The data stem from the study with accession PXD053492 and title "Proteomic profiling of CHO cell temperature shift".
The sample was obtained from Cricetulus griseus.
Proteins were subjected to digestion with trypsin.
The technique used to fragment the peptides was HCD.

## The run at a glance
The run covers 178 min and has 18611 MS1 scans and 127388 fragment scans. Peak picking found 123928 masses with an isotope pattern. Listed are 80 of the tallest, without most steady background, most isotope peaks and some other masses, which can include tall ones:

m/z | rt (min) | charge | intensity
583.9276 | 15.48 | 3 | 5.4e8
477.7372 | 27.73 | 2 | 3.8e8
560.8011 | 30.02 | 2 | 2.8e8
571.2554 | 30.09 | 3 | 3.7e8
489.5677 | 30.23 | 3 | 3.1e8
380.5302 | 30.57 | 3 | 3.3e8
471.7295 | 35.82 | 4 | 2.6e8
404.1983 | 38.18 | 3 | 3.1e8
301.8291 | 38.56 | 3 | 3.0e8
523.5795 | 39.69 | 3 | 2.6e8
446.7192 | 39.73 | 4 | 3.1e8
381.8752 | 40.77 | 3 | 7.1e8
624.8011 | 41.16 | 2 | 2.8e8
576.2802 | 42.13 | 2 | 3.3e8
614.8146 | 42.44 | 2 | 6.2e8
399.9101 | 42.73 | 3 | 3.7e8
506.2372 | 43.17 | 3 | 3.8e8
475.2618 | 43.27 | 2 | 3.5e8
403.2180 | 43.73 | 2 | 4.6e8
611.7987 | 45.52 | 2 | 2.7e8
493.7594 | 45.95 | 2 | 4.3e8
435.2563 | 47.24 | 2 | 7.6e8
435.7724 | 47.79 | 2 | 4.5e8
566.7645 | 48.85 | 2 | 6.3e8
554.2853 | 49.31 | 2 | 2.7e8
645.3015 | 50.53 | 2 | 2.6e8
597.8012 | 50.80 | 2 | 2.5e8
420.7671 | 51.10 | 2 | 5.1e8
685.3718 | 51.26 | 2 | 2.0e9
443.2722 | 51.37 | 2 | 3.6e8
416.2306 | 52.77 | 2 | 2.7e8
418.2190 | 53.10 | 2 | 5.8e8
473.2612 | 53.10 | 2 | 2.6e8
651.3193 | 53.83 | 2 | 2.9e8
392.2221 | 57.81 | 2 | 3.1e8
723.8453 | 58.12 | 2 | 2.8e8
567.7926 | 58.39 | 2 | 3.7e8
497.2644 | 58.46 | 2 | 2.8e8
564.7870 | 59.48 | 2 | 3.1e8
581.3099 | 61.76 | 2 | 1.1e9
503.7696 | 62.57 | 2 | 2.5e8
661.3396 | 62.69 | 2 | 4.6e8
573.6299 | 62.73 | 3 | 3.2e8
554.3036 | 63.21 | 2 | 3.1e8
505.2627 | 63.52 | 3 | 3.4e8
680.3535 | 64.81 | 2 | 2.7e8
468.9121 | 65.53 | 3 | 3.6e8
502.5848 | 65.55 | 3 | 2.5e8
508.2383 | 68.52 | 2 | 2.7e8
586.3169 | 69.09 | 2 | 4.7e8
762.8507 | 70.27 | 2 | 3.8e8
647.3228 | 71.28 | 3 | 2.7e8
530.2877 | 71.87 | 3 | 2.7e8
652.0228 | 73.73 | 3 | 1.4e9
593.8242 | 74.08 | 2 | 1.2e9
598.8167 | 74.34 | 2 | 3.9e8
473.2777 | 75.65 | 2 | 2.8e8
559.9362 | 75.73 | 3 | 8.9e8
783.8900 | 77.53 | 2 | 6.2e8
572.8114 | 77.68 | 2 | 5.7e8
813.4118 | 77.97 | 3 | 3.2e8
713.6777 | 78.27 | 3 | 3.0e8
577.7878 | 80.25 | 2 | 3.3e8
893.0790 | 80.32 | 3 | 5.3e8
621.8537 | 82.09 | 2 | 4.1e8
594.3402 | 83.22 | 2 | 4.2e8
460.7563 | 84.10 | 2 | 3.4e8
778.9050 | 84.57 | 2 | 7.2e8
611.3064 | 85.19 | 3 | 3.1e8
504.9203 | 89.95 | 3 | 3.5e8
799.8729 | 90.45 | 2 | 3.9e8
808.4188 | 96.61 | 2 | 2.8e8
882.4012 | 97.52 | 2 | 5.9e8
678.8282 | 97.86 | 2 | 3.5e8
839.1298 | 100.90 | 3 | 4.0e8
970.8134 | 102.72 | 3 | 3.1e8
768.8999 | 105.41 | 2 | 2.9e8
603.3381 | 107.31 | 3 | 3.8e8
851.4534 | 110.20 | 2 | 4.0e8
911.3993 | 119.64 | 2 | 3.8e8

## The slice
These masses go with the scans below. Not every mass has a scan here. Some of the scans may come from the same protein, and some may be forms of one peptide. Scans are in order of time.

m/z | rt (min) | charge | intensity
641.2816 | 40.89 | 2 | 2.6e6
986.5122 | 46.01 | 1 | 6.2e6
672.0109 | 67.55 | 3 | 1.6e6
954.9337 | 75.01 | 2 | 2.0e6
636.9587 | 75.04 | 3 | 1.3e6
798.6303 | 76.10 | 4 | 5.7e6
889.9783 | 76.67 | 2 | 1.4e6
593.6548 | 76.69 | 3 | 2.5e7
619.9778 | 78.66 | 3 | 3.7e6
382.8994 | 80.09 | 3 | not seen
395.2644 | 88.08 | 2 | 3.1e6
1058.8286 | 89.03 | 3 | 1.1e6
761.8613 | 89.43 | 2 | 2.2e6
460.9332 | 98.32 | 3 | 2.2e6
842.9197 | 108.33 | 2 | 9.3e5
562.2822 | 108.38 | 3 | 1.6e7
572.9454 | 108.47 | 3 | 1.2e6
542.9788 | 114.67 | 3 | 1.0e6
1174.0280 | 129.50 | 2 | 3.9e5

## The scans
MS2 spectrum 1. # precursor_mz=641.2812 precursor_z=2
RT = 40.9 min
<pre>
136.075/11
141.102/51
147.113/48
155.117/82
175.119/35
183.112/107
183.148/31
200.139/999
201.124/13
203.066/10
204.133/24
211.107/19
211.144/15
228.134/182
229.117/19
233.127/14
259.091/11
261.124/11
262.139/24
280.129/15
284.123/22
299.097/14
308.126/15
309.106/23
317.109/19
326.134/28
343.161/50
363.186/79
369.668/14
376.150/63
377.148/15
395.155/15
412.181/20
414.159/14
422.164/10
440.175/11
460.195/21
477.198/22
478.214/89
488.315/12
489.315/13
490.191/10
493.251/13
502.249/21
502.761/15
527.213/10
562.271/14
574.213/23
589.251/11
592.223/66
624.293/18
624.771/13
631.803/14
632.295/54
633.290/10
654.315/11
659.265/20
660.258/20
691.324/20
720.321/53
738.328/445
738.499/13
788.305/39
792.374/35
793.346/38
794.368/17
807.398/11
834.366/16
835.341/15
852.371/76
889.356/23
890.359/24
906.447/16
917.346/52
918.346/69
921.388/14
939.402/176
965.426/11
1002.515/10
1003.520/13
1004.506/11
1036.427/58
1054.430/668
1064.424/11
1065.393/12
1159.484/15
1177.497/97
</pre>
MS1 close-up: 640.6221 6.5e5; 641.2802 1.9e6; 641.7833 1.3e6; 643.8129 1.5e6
Marked peaks:
136.08 imm. Y
147.11 y1
200.14 a2
201.12 int ID-CO
203.07 int DS
211.11 b2-NH3
228.13 b2
229.12 int ID
233.13 int PY-CO
261.12 int PY
262.14 y2
299.10 int DSN-H2O
317.11 int DSN
326.13 b3-NH3
343.16 b3
363.19 y3
369.67 y6 2+
376.15 int PYD
412.18 b4-H2O
414.16 int DSNP
477.20 int PYDT
478.21 y4
490.19 int NPYD
527.21 b5-NH3
592.22 int PYDTD
720.32 y6-H2O
738.33 y6
834.37 y7-H2O
835.34 y7-NH3
852.37 y7
921.39 y8-H2O
939.40 y8
1036.43 y9-H2O
1054.43 y9
Putative peptide: NIDSNPYDTDK 0.99
From: Vesicle-fusing ATPase (NSF, P18708)

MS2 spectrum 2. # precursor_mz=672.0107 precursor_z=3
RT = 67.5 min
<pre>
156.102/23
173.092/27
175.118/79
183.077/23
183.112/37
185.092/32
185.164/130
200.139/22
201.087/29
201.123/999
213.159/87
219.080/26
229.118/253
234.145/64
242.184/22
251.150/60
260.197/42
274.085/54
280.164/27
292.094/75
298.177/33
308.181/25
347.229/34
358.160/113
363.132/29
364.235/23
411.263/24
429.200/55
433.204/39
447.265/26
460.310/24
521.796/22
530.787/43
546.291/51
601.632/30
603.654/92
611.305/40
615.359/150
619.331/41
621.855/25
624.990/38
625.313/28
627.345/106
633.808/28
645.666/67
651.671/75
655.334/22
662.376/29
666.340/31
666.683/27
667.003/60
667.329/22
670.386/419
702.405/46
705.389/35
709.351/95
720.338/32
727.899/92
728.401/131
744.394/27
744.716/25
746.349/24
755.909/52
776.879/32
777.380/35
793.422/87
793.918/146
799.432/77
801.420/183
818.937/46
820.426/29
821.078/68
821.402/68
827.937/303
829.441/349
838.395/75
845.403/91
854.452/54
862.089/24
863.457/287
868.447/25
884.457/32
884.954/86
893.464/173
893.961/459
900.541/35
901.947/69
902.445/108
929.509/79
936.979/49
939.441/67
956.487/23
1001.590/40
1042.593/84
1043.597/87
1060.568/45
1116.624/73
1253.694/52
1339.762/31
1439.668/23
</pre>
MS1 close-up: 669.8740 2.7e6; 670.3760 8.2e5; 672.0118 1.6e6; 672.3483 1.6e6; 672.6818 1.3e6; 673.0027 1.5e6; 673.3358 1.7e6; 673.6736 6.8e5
Marked peaks:
175.12 y1
201.12 a2
229.12 b2
280.16 int PSI-H2O
298.18 int PSI
308.18 y6 2+
358.16 b3
429.20 b4
447.27 y4
521.80 y10 2+
615.36 y6
621.86 y12 2+
666.34 prec-NH3 3+
670.39 y13 2+
727.90 y14 2+
728.40 y14 2+ 13C
744.39 y7
793.42 y15 2+
793.92 y15 2+ 13C
801.42 y8
820.43 y16-NH3 2+
884.46 y17-H2O 2+
884.95 y17-NH3 2+
893.46 y17 2+
929.51 y9
1042.59 y10
1043.60 y10 13C
1339.76 y13
Putative peptide: DIEAMDPSILKGEPASGKR 0.99
From: Vesicle-fusing ATPase (NSF, P18708)

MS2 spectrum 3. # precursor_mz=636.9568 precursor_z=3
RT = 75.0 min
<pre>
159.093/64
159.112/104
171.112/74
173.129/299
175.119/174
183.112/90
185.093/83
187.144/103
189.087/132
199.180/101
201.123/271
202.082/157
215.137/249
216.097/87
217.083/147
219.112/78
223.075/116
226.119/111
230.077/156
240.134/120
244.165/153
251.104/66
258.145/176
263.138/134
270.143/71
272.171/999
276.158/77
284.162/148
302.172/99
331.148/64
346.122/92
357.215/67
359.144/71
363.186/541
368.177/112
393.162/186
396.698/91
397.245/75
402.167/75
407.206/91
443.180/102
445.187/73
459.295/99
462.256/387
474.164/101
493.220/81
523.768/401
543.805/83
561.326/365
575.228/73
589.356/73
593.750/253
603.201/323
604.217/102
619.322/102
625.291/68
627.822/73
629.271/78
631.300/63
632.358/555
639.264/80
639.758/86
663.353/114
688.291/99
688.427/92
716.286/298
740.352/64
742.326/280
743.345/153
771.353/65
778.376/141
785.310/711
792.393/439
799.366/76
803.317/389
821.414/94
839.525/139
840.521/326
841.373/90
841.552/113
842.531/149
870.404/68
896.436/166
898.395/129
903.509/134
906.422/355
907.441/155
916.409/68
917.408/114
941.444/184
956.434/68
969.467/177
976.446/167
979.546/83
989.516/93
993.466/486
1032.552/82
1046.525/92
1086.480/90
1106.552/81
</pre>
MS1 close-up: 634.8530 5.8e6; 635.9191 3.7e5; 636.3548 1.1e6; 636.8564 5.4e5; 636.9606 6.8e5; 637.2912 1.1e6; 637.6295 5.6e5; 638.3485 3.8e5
Marked peaks:
258.15 y2-H2O
276.16 y2
331.15 a3
346.12 int TDE
357.22 int AVVS
359.14 b3
363.19 y3
396.70 y7 2+
445.19 int NC(+57.02)AV
462.26 y4
474.16 b4
561.33 y5
603.20 b5
632.36 y6
688.29 a6
716.29 b6
785.31 b7-H2O
792.39 y7
803.32 b7
898.40 b8-H2O
906.42 y8
916.41 b8
976.45 y9-NH3
993.47 y9
1106.55 y10
Putative peptide: C(+57.02)PTDELSLSNC(+57.02)AVVSEK 0.99
From: Vesicle-fusing ATPase (NSF, P18708)

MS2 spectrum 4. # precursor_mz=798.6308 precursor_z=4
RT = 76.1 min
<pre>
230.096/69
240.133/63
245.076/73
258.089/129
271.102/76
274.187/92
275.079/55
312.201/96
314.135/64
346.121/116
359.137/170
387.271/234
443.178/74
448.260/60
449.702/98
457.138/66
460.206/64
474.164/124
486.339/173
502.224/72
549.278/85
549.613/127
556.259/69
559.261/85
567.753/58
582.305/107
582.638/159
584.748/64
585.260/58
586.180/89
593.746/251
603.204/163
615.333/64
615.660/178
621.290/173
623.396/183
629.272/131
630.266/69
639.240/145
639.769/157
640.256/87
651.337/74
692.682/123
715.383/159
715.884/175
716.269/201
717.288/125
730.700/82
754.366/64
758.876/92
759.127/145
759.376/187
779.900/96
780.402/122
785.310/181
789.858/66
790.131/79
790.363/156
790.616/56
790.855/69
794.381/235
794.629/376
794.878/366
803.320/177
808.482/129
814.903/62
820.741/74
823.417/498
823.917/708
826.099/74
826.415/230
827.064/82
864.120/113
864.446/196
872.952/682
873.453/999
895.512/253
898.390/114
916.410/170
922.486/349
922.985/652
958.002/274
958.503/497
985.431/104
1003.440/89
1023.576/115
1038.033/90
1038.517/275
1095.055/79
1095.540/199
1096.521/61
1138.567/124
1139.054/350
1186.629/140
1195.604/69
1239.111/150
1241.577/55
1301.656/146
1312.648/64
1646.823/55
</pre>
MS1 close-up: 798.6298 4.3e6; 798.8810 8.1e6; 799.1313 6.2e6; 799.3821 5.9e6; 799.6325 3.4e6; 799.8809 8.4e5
Against scan 3, the neutral mass is about 1282.65 Da heavier. Shared peaks include scan 3's b3, b4, b5, b7 and b8. Shifted by that mass, divided by the ion's charge: scan 3's y7 2+ to 1038.03 (y18 2+ here).
Marked peaks:
230.10 a2
258.09 b2
274.19 y2
312.20 y5 2+
314.14 int PTD
346.12 int TDE
359.14 b3
387.27 y3
443.18 int PTDE
448.26 y8 2+
460.21 int SEKD
474.16 b4
486.34 y4
549.28 y14 3+
549.61 y14 3+ 13C
556.26 int PTDEL
582.31 y15 3+
582.64 y15 3+ 13C
603.20 b5
615.33 y16 3+
623.40 y5
651.34 y11 2+
715.38 y12 2+
715.88 y12 2+ 13C
759.38 y20 3+
779.90 y13 2+
780.40 y13 2+ 13C
785.31 b7-H2O
794.38 prec-NH3 4+
794.63 prec-NH3 4+ 13C
794.88 prec-NH3 4+ 13C2
803.32 b7
808.48 y7
814.90 y14-NH3 2+
823.42 y14 2+
823.92 y14 2+ 13C
864.45 y15-NH3 2+
872.95 y15 2+
873.45 y15 2+ 13C
895.51 y8
898.39 b8-H2O
916.41 b8
922.49 y16 2+
922.99 y16 2+ 13C
958.00 y17 2+
958.50 y17 2+ 13C
985.43 b9-H2O
1003.44 b9
1023.58 y9
1038.03 y18 2+
1095.06 y19 2+
1138.57 y20 2+
1186.63 y10
1301.66 y11
Putative peptide: C(+57.02)PTDELSLSNC(+57.02)AVVSEKDYQSGQHVIVR 0.99
From: Vesicle-fusing ATPase (NSF, P18708)

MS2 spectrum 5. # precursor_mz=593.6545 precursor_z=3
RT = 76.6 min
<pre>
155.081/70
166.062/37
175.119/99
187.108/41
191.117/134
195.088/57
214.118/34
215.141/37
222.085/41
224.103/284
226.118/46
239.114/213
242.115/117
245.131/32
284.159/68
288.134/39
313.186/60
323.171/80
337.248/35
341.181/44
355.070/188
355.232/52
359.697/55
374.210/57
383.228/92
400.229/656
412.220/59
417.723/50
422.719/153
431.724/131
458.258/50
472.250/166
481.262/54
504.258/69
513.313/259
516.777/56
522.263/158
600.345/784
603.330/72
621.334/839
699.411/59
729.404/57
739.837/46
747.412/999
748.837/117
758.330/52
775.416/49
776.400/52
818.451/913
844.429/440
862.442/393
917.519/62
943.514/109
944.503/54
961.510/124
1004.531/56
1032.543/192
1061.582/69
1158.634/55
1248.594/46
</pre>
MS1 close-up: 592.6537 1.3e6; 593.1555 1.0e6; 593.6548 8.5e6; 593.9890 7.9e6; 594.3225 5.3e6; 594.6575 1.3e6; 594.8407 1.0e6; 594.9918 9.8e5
Marked peaks:
155.08 int PG
175.12 y1
187.11 int SV
224.10 int PGS-H2O
226.12 int PQ
239.11 b2
242.12 int PGS
284.16 int PSV
341.18 int VPGS
359.70 b7 2+
374.21 y6 2+
383.23 int PSVV
400.23 y3
412.22 int PGSVA
422.72 b9-H2O 2+
431.72 b9 2+
472.25 b10-H2O 2+
481.26 b10 2+
504.26 b5-H2O
513.31 y4
516.78 b11 2+
522.26 b5
600.35 y5
603.33 b6-H2O
621.33 b6
729.40 y6-H2O
747.41 y6
775.42 b8
818.45 y7
844.43 b9-H2O
862.44 b9
917.52 y8
961.51 b10
1032.54 b11
1061.58 y10
1158.63 y11
Putative peptide: THPSVVPGSVAFSLPQR 0.99
From: Vesicle-fusing ATPase (NSF, P18708)

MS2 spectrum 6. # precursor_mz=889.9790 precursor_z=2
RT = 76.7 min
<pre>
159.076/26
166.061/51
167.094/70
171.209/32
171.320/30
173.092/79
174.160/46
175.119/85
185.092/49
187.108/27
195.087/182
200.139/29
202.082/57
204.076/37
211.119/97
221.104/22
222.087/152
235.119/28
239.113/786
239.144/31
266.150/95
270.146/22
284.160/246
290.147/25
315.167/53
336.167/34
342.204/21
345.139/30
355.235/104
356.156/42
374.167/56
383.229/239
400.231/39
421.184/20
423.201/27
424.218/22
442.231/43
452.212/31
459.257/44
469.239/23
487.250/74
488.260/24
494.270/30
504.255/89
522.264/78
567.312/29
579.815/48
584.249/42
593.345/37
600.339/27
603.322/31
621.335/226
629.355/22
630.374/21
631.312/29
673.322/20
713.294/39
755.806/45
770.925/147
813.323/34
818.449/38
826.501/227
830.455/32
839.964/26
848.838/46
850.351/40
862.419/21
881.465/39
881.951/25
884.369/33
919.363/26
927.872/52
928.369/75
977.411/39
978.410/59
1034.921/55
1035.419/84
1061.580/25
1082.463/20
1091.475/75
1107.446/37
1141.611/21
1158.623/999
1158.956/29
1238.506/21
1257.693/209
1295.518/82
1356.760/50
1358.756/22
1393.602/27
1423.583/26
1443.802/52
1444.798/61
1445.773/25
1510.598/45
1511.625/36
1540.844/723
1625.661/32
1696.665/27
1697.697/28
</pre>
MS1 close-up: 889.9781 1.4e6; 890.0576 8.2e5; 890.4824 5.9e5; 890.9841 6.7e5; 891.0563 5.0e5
Same neutral mass as scan 5, in a different charge state and at about the same time. Shared peaks include scan 5's b5, b6, y1, y3, y5, y7, y10 and y11.
Marked peaks:
175.12 y1
185.09 int PS
187.11 int SV
211.12 a2
221.10 b2-H2O
235.12 int HP
239.11 b2
266.15 int PSV-H2O
284.16 int PSV
315.17 int GSVA
336.17 b3
383.23 int PSVV
400.23 y3
423.20 b4
459.26 y8 2+
494.27 y9-NH3 2+
504.26 b5-H2O
522.26 b5
579.82 y11 2+
600.34 y5
603.32 b6-H2O
621.34 b6
629.36 y12 2+
770.93 y15 2+
818.45 y7
830.46 y16-H2O 2+
881.47 prec-NH3 2+
1061.58 y10
1158.62 y11
1257.69 y12
1356.76 y13
1443.80 y14
1444.80 y14 13C
1540.84 y15
Putative peptide: THPSVVPGSVAFSLPQR 0.99
From: Vesicle-fusing ATPase (NSF, P18708)
Probably co-isolated: TASNIIDVSAADSQGMEQHEYMDR (3+), giving b2 173.09, y2 290.15, b4 374.17, y3 421.18, b5 487.25, y4 584.25, y5 713.29, y6 850.35, y7 978.41, y8 1107.45, y10 1295.52, y12 1510.60, y14 1696.67

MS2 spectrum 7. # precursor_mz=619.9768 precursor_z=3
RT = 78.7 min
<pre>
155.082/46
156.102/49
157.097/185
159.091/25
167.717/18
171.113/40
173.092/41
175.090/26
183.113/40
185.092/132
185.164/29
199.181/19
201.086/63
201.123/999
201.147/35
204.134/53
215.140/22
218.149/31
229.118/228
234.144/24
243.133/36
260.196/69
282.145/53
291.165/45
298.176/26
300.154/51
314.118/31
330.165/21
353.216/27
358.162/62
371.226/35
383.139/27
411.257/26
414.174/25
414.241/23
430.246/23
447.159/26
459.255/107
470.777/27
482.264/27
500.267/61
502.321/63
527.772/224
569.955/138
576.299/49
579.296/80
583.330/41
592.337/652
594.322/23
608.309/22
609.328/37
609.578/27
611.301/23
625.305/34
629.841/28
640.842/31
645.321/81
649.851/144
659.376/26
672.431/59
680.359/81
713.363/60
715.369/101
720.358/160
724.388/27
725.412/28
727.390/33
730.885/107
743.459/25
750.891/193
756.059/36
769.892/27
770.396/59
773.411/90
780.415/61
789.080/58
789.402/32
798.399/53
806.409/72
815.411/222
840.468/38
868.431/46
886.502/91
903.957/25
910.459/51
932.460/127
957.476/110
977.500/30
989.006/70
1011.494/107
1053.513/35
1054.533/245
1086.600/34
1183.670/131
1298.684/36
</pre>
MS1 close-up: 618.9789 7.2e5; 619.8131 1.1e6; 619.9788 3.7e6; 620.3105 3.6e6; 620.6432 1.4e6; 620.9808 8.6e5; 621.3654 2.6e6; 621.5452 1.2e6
Relative to scan 2, this peptide measures about 156.10 Da lighter. The peaks in common include scan 2's b2 and b3. Moved by the same mass: that scan's y4 to 291.17 (y3 here), y6 to 459.26 (y5 here), y8 to 645.32 (y7 here), y9 to 773.41 (y8 here), y10 to 886.50 (y9 here).
Marked peaks:
173.09 y4-NH3 2+
201.09 int EA
201.12 a2
204.13 y2
215.14 int IE-CO
229.12 b2
243.13 int IE
291.17 y3
298.18 int PSI
330.17 a3
358.16 b3
411.26 int PSIL
459.26 y5
583.33 y12-H2O 2+
592.34 y12 2+
640.84 y13-H2O 2+
645.32 y7
649.85 y13 2+
715.37 y14 2+
750.89 y15 2+
773.41 y8
806.41 y16-H2O 2+
815.41 y16 2+
886.50 y9
1086.60 y11
1183.67 y12
1298.68 y13
Putative peptide: DIEAMDPSILKGEPASGK 0.99
From: Vesicle-fusing ATPase (NSF, P18708)
Probably co-isolated: SPPPFPGEPWK (2+), giving b2 185.09, b3 282.15, y3 430.25, y6 713.36, y8 957.48, y9 1054.53

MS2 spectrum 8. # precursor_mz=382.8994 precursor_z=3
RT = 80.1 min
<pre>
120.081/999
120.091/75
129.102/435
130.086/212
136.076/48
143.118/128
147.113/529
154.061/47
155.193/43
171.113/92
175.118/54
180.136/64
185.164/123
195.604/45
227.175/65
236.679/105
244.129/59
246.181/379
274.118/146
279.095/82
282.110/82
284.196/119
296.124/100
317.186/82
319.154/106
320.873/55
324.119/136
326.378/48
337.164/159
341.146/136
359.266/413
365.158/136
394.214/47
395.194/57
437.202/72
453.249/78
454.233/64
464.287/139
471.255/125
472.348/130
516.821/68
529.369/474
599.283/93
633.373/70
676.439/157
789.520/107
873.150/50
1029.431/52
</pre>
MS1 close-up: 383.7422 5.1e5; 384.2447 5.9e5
Marked peaks:
120.08 imm. F
129.10 y1-H2O
130.09 y1-NH3
143.12 int GL-CO
147.11 y1
171.11 int GL
180.14 y3 2+
227.18 int LL
236.68 y4 2+
244.13 int DK
246.18 y2
284.20 int GLL
341.15 b3-NH3
359.27 y3
453.25 b4-H2O
454.23 b4-NH3
471.26 b4
472.35 y4
516.82 y9 2+
529.37 y5
676.44 y6
789.52 y7
Putative peptide: NDKLFGLLVK 0.99
From: Vesicle-fusing ATPase (NSF, P18708)

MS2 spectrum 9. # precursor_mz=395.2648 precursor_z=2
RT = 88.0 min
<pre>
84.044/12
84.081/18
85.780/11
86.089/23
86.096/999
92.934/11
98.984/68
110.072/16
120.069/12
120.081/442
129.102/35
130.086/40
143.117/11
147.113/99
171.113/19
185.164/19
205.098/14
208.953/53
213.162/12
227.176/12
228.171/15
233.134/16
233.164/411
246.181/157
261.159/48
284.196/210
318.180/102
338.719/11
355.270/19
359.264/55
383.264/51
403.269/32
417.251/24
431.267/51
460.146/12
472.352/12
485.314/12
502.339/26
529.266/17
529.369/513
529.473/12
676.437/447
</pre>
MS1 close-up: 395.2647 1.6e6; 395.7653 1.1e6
Compared with scan 8, this peptide measures about 357.16 Da lighter. Shared peaks include scan 8's y1, y2, y3, y4, y5 and y6.
Marked peaks:
84.08 imm. K-NH3
86.10 imm. L/I
120.08 imm. F
129.10 y1-H2O
130.09 y1-NH3
143.12 int GL-CO
147.11 y1
171.11 int GL
205.10 int FG
227.18 int LL
228.17 y2-H2O
233.16 a2
246.18 y2
261.16 b2
284.20 int GLL
318.18 b3
338.72 y6 2+
359.26 y3
383.26 int GLLV
403.27 a4
431.27 b4
472.35 y4
529.37 y5
676.44 y6
Putative peptide: LFGLLVK 0.99
From: Vesicle-fusing ATPase (NSF, P18708)

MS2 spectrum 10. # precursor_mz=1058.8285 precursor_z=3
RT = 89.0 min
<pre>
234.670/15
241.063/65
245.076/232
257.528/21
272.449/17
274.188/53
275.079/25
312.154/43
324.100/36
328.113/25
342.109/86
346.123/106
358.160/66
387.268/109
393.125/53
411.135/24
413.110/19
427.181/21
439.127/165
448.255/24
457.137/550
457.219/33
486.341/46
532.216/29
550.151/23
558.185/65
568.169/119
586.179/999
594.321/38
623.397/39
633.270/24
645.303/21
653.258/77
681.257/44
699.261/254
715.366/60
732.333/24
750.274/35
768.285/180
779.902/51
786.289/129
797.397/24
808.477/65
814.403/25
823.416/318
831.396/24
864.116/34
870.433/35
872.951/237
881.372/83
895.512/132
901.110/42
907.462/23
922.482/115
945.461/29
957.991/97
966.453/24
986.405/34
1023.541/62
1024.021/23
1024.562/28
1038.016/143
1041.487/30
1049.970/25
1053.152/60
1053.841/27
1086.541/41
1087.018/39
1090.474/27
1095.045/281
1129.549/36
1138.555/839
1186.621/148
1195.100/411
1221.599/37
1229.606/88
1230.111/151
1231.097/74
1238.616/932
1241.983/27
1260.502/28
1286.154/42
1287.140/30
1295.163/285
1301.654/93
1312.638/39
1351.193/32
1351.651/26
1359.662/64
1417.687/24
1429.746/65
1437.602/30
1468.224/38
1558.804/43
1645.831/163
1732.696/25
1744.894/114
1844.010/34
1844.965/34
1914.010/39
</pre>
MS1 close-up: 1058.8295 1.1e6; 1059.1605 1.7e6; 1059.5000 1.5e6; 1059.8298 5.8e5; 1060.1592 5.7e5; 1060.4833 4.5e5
Against scan 4, this peptide measures about 17.03 Da lighter. Shared peaks include scan 4's y13 2+, y14 2+, y15 2+, y16 2+, y17 2+, y18 2+, y19 2+ and y20 2+. Shifted by that mass: scan 4's b2 to 241.06, b3 to 342.11, b4 to 457.14, b5 to 586.18, b7 to 786.29.
Marked peaks:
241.06 b2
245.08 int DE
274.19 y2
275.08 int NC(+57.02)
324.10 b3-H2O
328.11 int TDE-H2O
342.11 b3
346.12 int TDE
358.16 int DEL
387.27 y3
439.13 b4-H2O
448.26 y8 2+
457.14 b4
486.34 y4
558.19 a5
568.17 b5-H2O
586.18 b5
623.40 y5
681.26 b6-H2O
699.26 b6
768.29 b7-H2O
779.90 y13 2+
786.29 b7
808.48 y7
814.40 y14-H2O 2+
823.42 y14 2+
872.95 y15 2+
881.37 b8-H2O
895.51 y8
922.48 y16 2+
957.99 y17 2+
986.41 b9
1038.02 y18 2+
1053.15 prec-NH3 3+
1086.54 y19-NH3 2+
1095.05 y19 2+
1129.55 y20-H2O 2+
1138.56 y20 2+
1186.62 y10
1195.10 y21 2+
1229.61 y22-H2O 2+
1230.11 y22-NH3 2+
1238.62 y22 2+
1260.50 b11
1286.15 y23-H2O 2+
1295.16 y23 2+
1301.65 y11
1359.66 y24 2+
1429.75 y12
1558.80 y13
1645.83 y14
1744.89 y15
Putative peptide: C(+39.99)PTDELSLSNC(+57.02)AVVSEKDYQSGQHVIVR 0.75
From: Vesicle-fusing ATPase (NSF, P18708), if the peptide is right

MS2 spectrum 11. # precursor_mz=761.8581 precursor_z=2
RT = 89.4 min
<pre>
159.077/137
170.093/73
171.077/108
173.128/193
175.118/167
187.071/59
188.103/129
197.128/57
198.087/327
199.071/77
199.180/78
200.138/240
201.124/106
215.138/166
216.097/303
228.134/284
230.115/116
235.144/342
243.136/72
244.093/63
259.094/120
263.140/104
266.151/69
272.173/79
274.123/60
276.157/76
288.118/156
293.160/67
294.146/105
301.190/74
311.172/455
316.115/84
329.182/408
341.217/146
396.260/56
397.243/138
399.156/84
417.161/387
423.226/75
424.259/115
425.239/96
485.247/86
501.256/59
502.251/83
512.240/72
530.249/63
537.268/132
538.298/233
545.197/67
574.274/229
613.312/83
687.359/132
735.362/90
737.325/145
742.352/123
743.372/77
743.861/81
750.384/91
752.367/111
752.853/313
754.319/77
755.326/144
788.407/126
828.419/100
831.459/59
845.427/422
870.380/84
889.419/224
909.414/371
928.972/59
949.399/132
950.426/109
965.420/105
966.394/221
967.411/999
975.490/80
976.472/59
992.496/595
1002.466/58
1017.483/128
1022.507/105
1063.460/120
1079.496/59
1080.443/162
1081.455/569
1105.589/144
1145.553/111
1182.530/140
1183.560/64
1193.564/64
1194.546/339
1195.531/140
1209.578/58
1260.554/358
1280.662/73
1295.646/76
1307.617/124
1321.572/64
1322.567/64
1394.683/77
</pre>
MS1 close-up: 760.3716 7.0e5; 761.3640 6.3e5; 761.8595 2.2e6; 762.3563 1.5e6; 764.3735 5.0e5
Marked peaks:
188.10 a2
198.09 b2-H2O
199.07 b2-NH3
216.10 b2
276.16 y2
301.19 a3
311.17 b3-H2O
329.18 b3
341.22 int IIN
423.23 y3
424.26 b4-H2O
425.24 b4-NH3
537.27 y4
538.30 b5-H2O
545.20 int NPDW(+31.99)
737.33 y5-H2O
750.38 b7-H2O
752.85 prec-H2O 2+
755.33 y5
949.40 y7-H2O
967.41 y7
1063.46 y8-H2O
1081.46 y8
1194.55 y9
1307.62 y10
1394.68 y11
Putative peptide: QSIINPDW(+31.99)NFEK 0.90
From: Vesicle-fusing ATPase (NSF, P18708)

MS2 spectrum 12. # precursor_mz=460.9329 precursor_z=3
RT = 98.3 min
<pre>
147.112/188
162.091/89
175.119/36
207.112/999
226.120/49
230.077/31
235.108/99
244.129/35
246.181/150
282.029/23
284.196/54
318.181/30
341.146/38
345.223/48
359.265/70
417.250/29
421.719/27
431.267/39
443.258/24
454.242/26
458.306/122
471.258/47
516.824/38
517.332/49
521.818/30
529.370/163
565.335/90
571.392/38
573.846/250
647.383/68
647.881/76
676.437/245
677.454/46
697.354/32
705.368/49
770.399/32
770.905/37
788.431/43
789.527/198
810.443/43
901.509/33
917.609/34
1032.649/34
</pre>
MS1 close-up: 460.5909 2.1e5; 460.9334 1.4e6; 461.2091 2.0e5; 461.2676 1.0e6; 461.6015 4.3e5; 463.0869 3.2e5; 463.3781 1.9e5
Compared with scan 8, this peptide measures about 234.10 Da heavier. Shared peaks include scan 8's y1, y2, y3, y5, y6, y7 and y9 2+. Shifted by that mass: scan 8's b4 to 705.37 (b6 here).
Marked peaks:
147.11 y1
207.11 a2
230.08 int ND
235.11 b2
244.13 int DK
246.18 y2
284.20 int GLL
318.18 int LFG
359.27 y3
431.27 int LFGL
471.26 int NDKL
516.82 y9 2+
529.37 y5
565.34 y10-NH3 2+
573.85 y10 2+
647.38 y11 2+
647.88 y11 2+ 13C
676.44 y6
705.37 b6
789.53 y7
917.61 y8
1032.65 y9
Putative peptide: SFNDKLFGLLVK 0.99
From: Vesicle-fusing ATPase (NSF, P18708)

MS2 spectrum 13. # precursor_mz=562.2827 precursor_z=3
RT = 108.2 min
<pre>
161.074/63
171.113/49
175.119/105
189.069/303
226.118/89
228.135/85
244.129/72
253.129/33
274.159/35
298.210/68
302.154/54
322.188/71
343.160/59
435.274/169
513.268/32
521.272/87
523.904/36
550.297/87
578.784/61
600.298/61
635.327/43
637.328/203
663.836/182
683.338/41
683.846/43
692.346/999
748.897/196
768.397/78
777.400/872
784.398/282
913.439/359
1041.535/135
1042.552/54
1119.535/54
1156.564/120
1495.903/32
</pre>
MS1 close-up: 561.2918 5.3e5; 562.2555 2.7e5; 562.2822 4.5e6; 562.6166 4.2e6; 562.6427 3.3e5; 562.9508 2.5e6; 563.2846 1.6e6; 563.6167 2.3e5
Marked peaks:
161.07 a2
171.11 int GI
175.12 y1
189.07 b2
228.14 int GIG
244.13 int DK
274.16 a3
302.15 b3
322.19 y2
343.16 int GGLD
435.27 y3
521.27 y8 2+
550.30 y4
578.78 y9 2+
635.33 y10 2+
637.33 y5
663.84 y11 2+
683.34 y12-H2O 2+
683.85 y12-H2O 2+ 13C
692.35 y12 2+
748.90 y13 2+
768.40 y14-H2O 2+
777.40 y14 2+
784.40 y6
913.44 y7
1041.54 y8
1156.56 y9
Putative peptide: MGIGGLDKEFSDIFR 0.99
From: Vesicle-fusing ATPase (NSF, P18708)

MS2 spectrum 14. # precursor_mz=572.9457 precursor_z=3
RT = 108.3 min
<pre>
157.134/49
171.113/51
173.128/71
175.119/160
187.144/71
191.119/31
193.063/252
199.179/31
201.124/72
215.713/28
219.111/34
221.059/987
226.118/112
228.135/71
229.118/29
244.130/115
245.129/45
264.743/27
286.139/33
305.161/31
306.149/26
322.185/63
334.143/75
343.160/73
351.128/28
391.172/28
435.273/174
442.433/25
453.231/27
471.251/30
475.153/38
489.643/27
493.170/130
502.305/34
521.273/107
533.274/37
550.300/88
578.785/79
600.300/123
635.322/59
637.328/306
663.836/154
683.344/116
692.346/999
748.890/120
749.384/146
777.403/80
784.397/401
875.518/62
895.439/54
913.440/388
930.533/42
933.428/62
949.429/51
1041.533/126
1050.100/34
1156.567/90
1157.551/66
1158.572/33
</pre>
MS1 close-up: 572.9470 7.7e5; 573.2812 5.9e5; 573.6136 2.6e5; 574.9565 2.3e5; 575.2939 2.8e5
Relative to scan 13, the neutral mass is about 31.99 Da heavier. Shared peaks include scan 13's y8 2+, y9, y9 2+, y10 2+, y11 2+, y12 2+, y13 2+ and y14 2+. Moved by the same mass: that scan's b2 to 221.06, b3 to 334.14.
Marked peaks:
171.11 int GI
175.12 y1
193.06 a2
201.12 int LD-CO
221.06 b2
228.14 int GIG
229.12 int LD
244.13 int DK
286.14 int GLD
305.16 y2-NH3
306.15 a3
322.19 y2
334.14 b3
343.16 int GGLD
391.17 b4
435.27 y3
521.27 y8 2+
533.27 y4-NH3
550.30 y4
578.79 y9 2+
635.32 y10 2+
637.33 y5
663.84 y11 2+
683.34 y12-H2O 2+
692.35 y12 2+
748.89 y13 2+
777.40 y14 2+
784.40 y6
895.44 y7-H2O
913.44 y7
933.43 b9
1041.53 y8
1156.57 y9
Putative peptide: M(+31.99)GIGGLDKEFSDIFR 0.90
From: Vesicle-fusing ATPase (NSF, P18708)

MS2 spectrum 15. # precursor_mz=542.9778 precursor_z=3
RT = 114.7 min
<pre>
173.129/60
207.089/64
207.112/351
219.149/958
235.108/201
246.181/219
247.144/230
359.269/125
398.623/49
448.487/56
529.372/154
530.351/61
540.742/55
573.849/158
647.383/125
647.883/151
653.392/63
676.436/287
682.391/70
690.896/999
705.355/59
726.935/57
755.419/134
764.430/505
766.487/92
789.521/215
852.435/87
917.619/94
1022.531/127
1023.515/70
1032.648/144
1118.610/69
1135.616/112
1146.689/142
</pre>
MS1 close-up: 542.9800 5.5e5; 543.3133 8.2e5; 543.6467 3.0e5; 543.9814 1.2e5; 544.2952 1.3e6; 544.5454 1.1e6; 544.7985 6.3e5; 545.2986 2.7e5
Relative to scan 12, the neutral mass is about 246.13 Da heavier. Shared peaks include that scan's y3, y5, y6, y7, y8, y9, y10 2+ and y11 2+.
Marked peaks:
207.11 int FS-CO
219.15 a2
235.11 int FS
246.18 y2
247.14 b2
359.27 y3
529.37 y5
573.85 y10 2+
647.38 y11 2+
647.88 y11 2+ 13C
676.44 y6
682.39 y12-NH3 2+
690.90 y12 2+
755.42 y13-H2O 2+
764.43 y13 2+
789.52 y7
917.62 y8
1032.65 y9
1146.69 y10
Putative peptide: VFSFNDKLFGLLVK 0.99
From: Vesicle-fusing ATPase (NSF, P18708)

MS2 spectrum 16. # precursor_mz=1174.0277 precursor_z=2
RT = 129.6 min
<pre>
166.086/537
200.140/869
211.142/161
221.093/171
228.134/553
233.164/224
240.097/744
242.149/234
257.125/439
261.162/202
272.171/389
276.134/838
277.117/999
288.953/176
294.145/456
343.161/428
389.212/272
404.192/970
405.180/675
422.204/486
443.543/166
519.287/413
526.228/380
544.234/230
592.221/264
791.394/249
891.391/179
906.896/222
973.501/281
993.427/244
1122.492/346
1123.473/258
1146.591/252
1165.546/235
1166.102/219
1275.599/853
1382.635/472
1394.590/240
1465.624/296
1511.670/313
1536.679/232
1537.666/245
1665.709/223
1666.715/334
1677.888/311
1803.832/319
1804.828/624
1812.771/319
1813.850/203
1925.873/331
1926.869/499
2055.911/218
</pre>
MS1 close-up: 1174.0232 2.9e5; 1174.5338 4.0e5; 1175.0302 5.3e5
Against scan 1, this peptide measures about 1065.49 Da heavier. Recurring here: that scan's b2 and b3. Shifted by that mass: that scan's y6 to 1803.83 (y15 here).
Marked peaks:
166.09 y1
200.14 a2
228.13 b2
276.13 y2-H2O
277.12 y2-NH3
294.15 y2
343.16 b3
404.19 y3-H2O
405.18 y3-NH3
422.20 y3
526.23 b5-H2O
544.23 b5
906.90 b16 2+
1394.59 b12
1465.62 b13
1536.68 b14
1665.71 b15
1666.72 b15 13C
1803.83 y15
1804.83 y15 13C
1812.77 b16
1925.87 b17
1926.87 b17 13C
Putative peptide: NIDSNPYDTDKMAAEFIQQF 0.99
From: Vesicle-fusing ATPase (NSF, P18708)

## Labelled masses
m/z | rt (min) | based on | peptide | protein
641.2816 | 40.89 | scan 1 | NIDSNPYDTDK | NSF
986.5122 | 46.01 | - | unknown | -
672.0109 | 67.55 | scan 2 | DIEAMDPSILKGEPASGKR | NSF
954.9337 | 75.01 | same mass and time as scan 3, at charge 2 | C(+57.02)PTDELSLSNC(+57.02)AVVSEK | NSF
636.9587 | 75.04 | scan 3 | C(+57.02)PTDELSLSNC(+57.02)AVVSEK | NSF
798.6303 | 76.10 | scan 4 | C(+57.02)PTDELSLSNC(+57.02)AVVSEKDYQSGQHVIVR | NSF
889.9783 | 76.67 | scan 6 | THPSVVPGSVAFSLPQR | NSF
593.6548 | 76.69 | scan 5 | THPSVVPGSVAFSLPQR | NSF
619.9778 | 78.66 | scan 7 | DIEAMDPSILKGEPASGK | NSF
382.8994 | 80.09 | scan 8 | NDKLFGLLVK | NSF
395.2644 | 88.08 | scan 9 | LFGLLVK | NSF
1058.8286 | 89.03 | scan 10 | C(+39.99)PTDELSLSNC(+57.02)AVVSEKDYQSGQHVIVR (uncertain) | NSF, if the peptide is right
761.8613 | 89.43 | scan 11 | QSIINPDW(+31.99)NFEK | NSF
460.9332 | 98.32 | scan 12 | SFNDKLFGLLVK | NSF
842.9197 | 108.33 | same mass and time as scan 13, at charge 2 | MGIGGLDKEFSDIFR | NSF
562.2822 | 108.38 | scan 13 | MGIGGLDKEFSDIFR | NSF
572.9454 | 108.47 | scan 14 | M(+31.99)GIGGLDKEFSDIFR | NSF
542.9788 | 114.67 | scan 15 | VFSFNDKLFGLLVK | NSF
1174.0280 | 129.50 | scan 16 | NIDSNPYDTDKMAAEFIQQF | NSF

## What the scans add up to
- Scans 1, 2, 3, 4, 5, 6, 7, 8, 9, 11, 12, 13, 14, 15 and 16: 13 peptides of Vesicle-fusing ATPase (NSF, P18708). These scans cover residues 11-38, 51-67, 106-125, 137-169 and 206-232 of its 744 residues. Scan 10 may belong here too.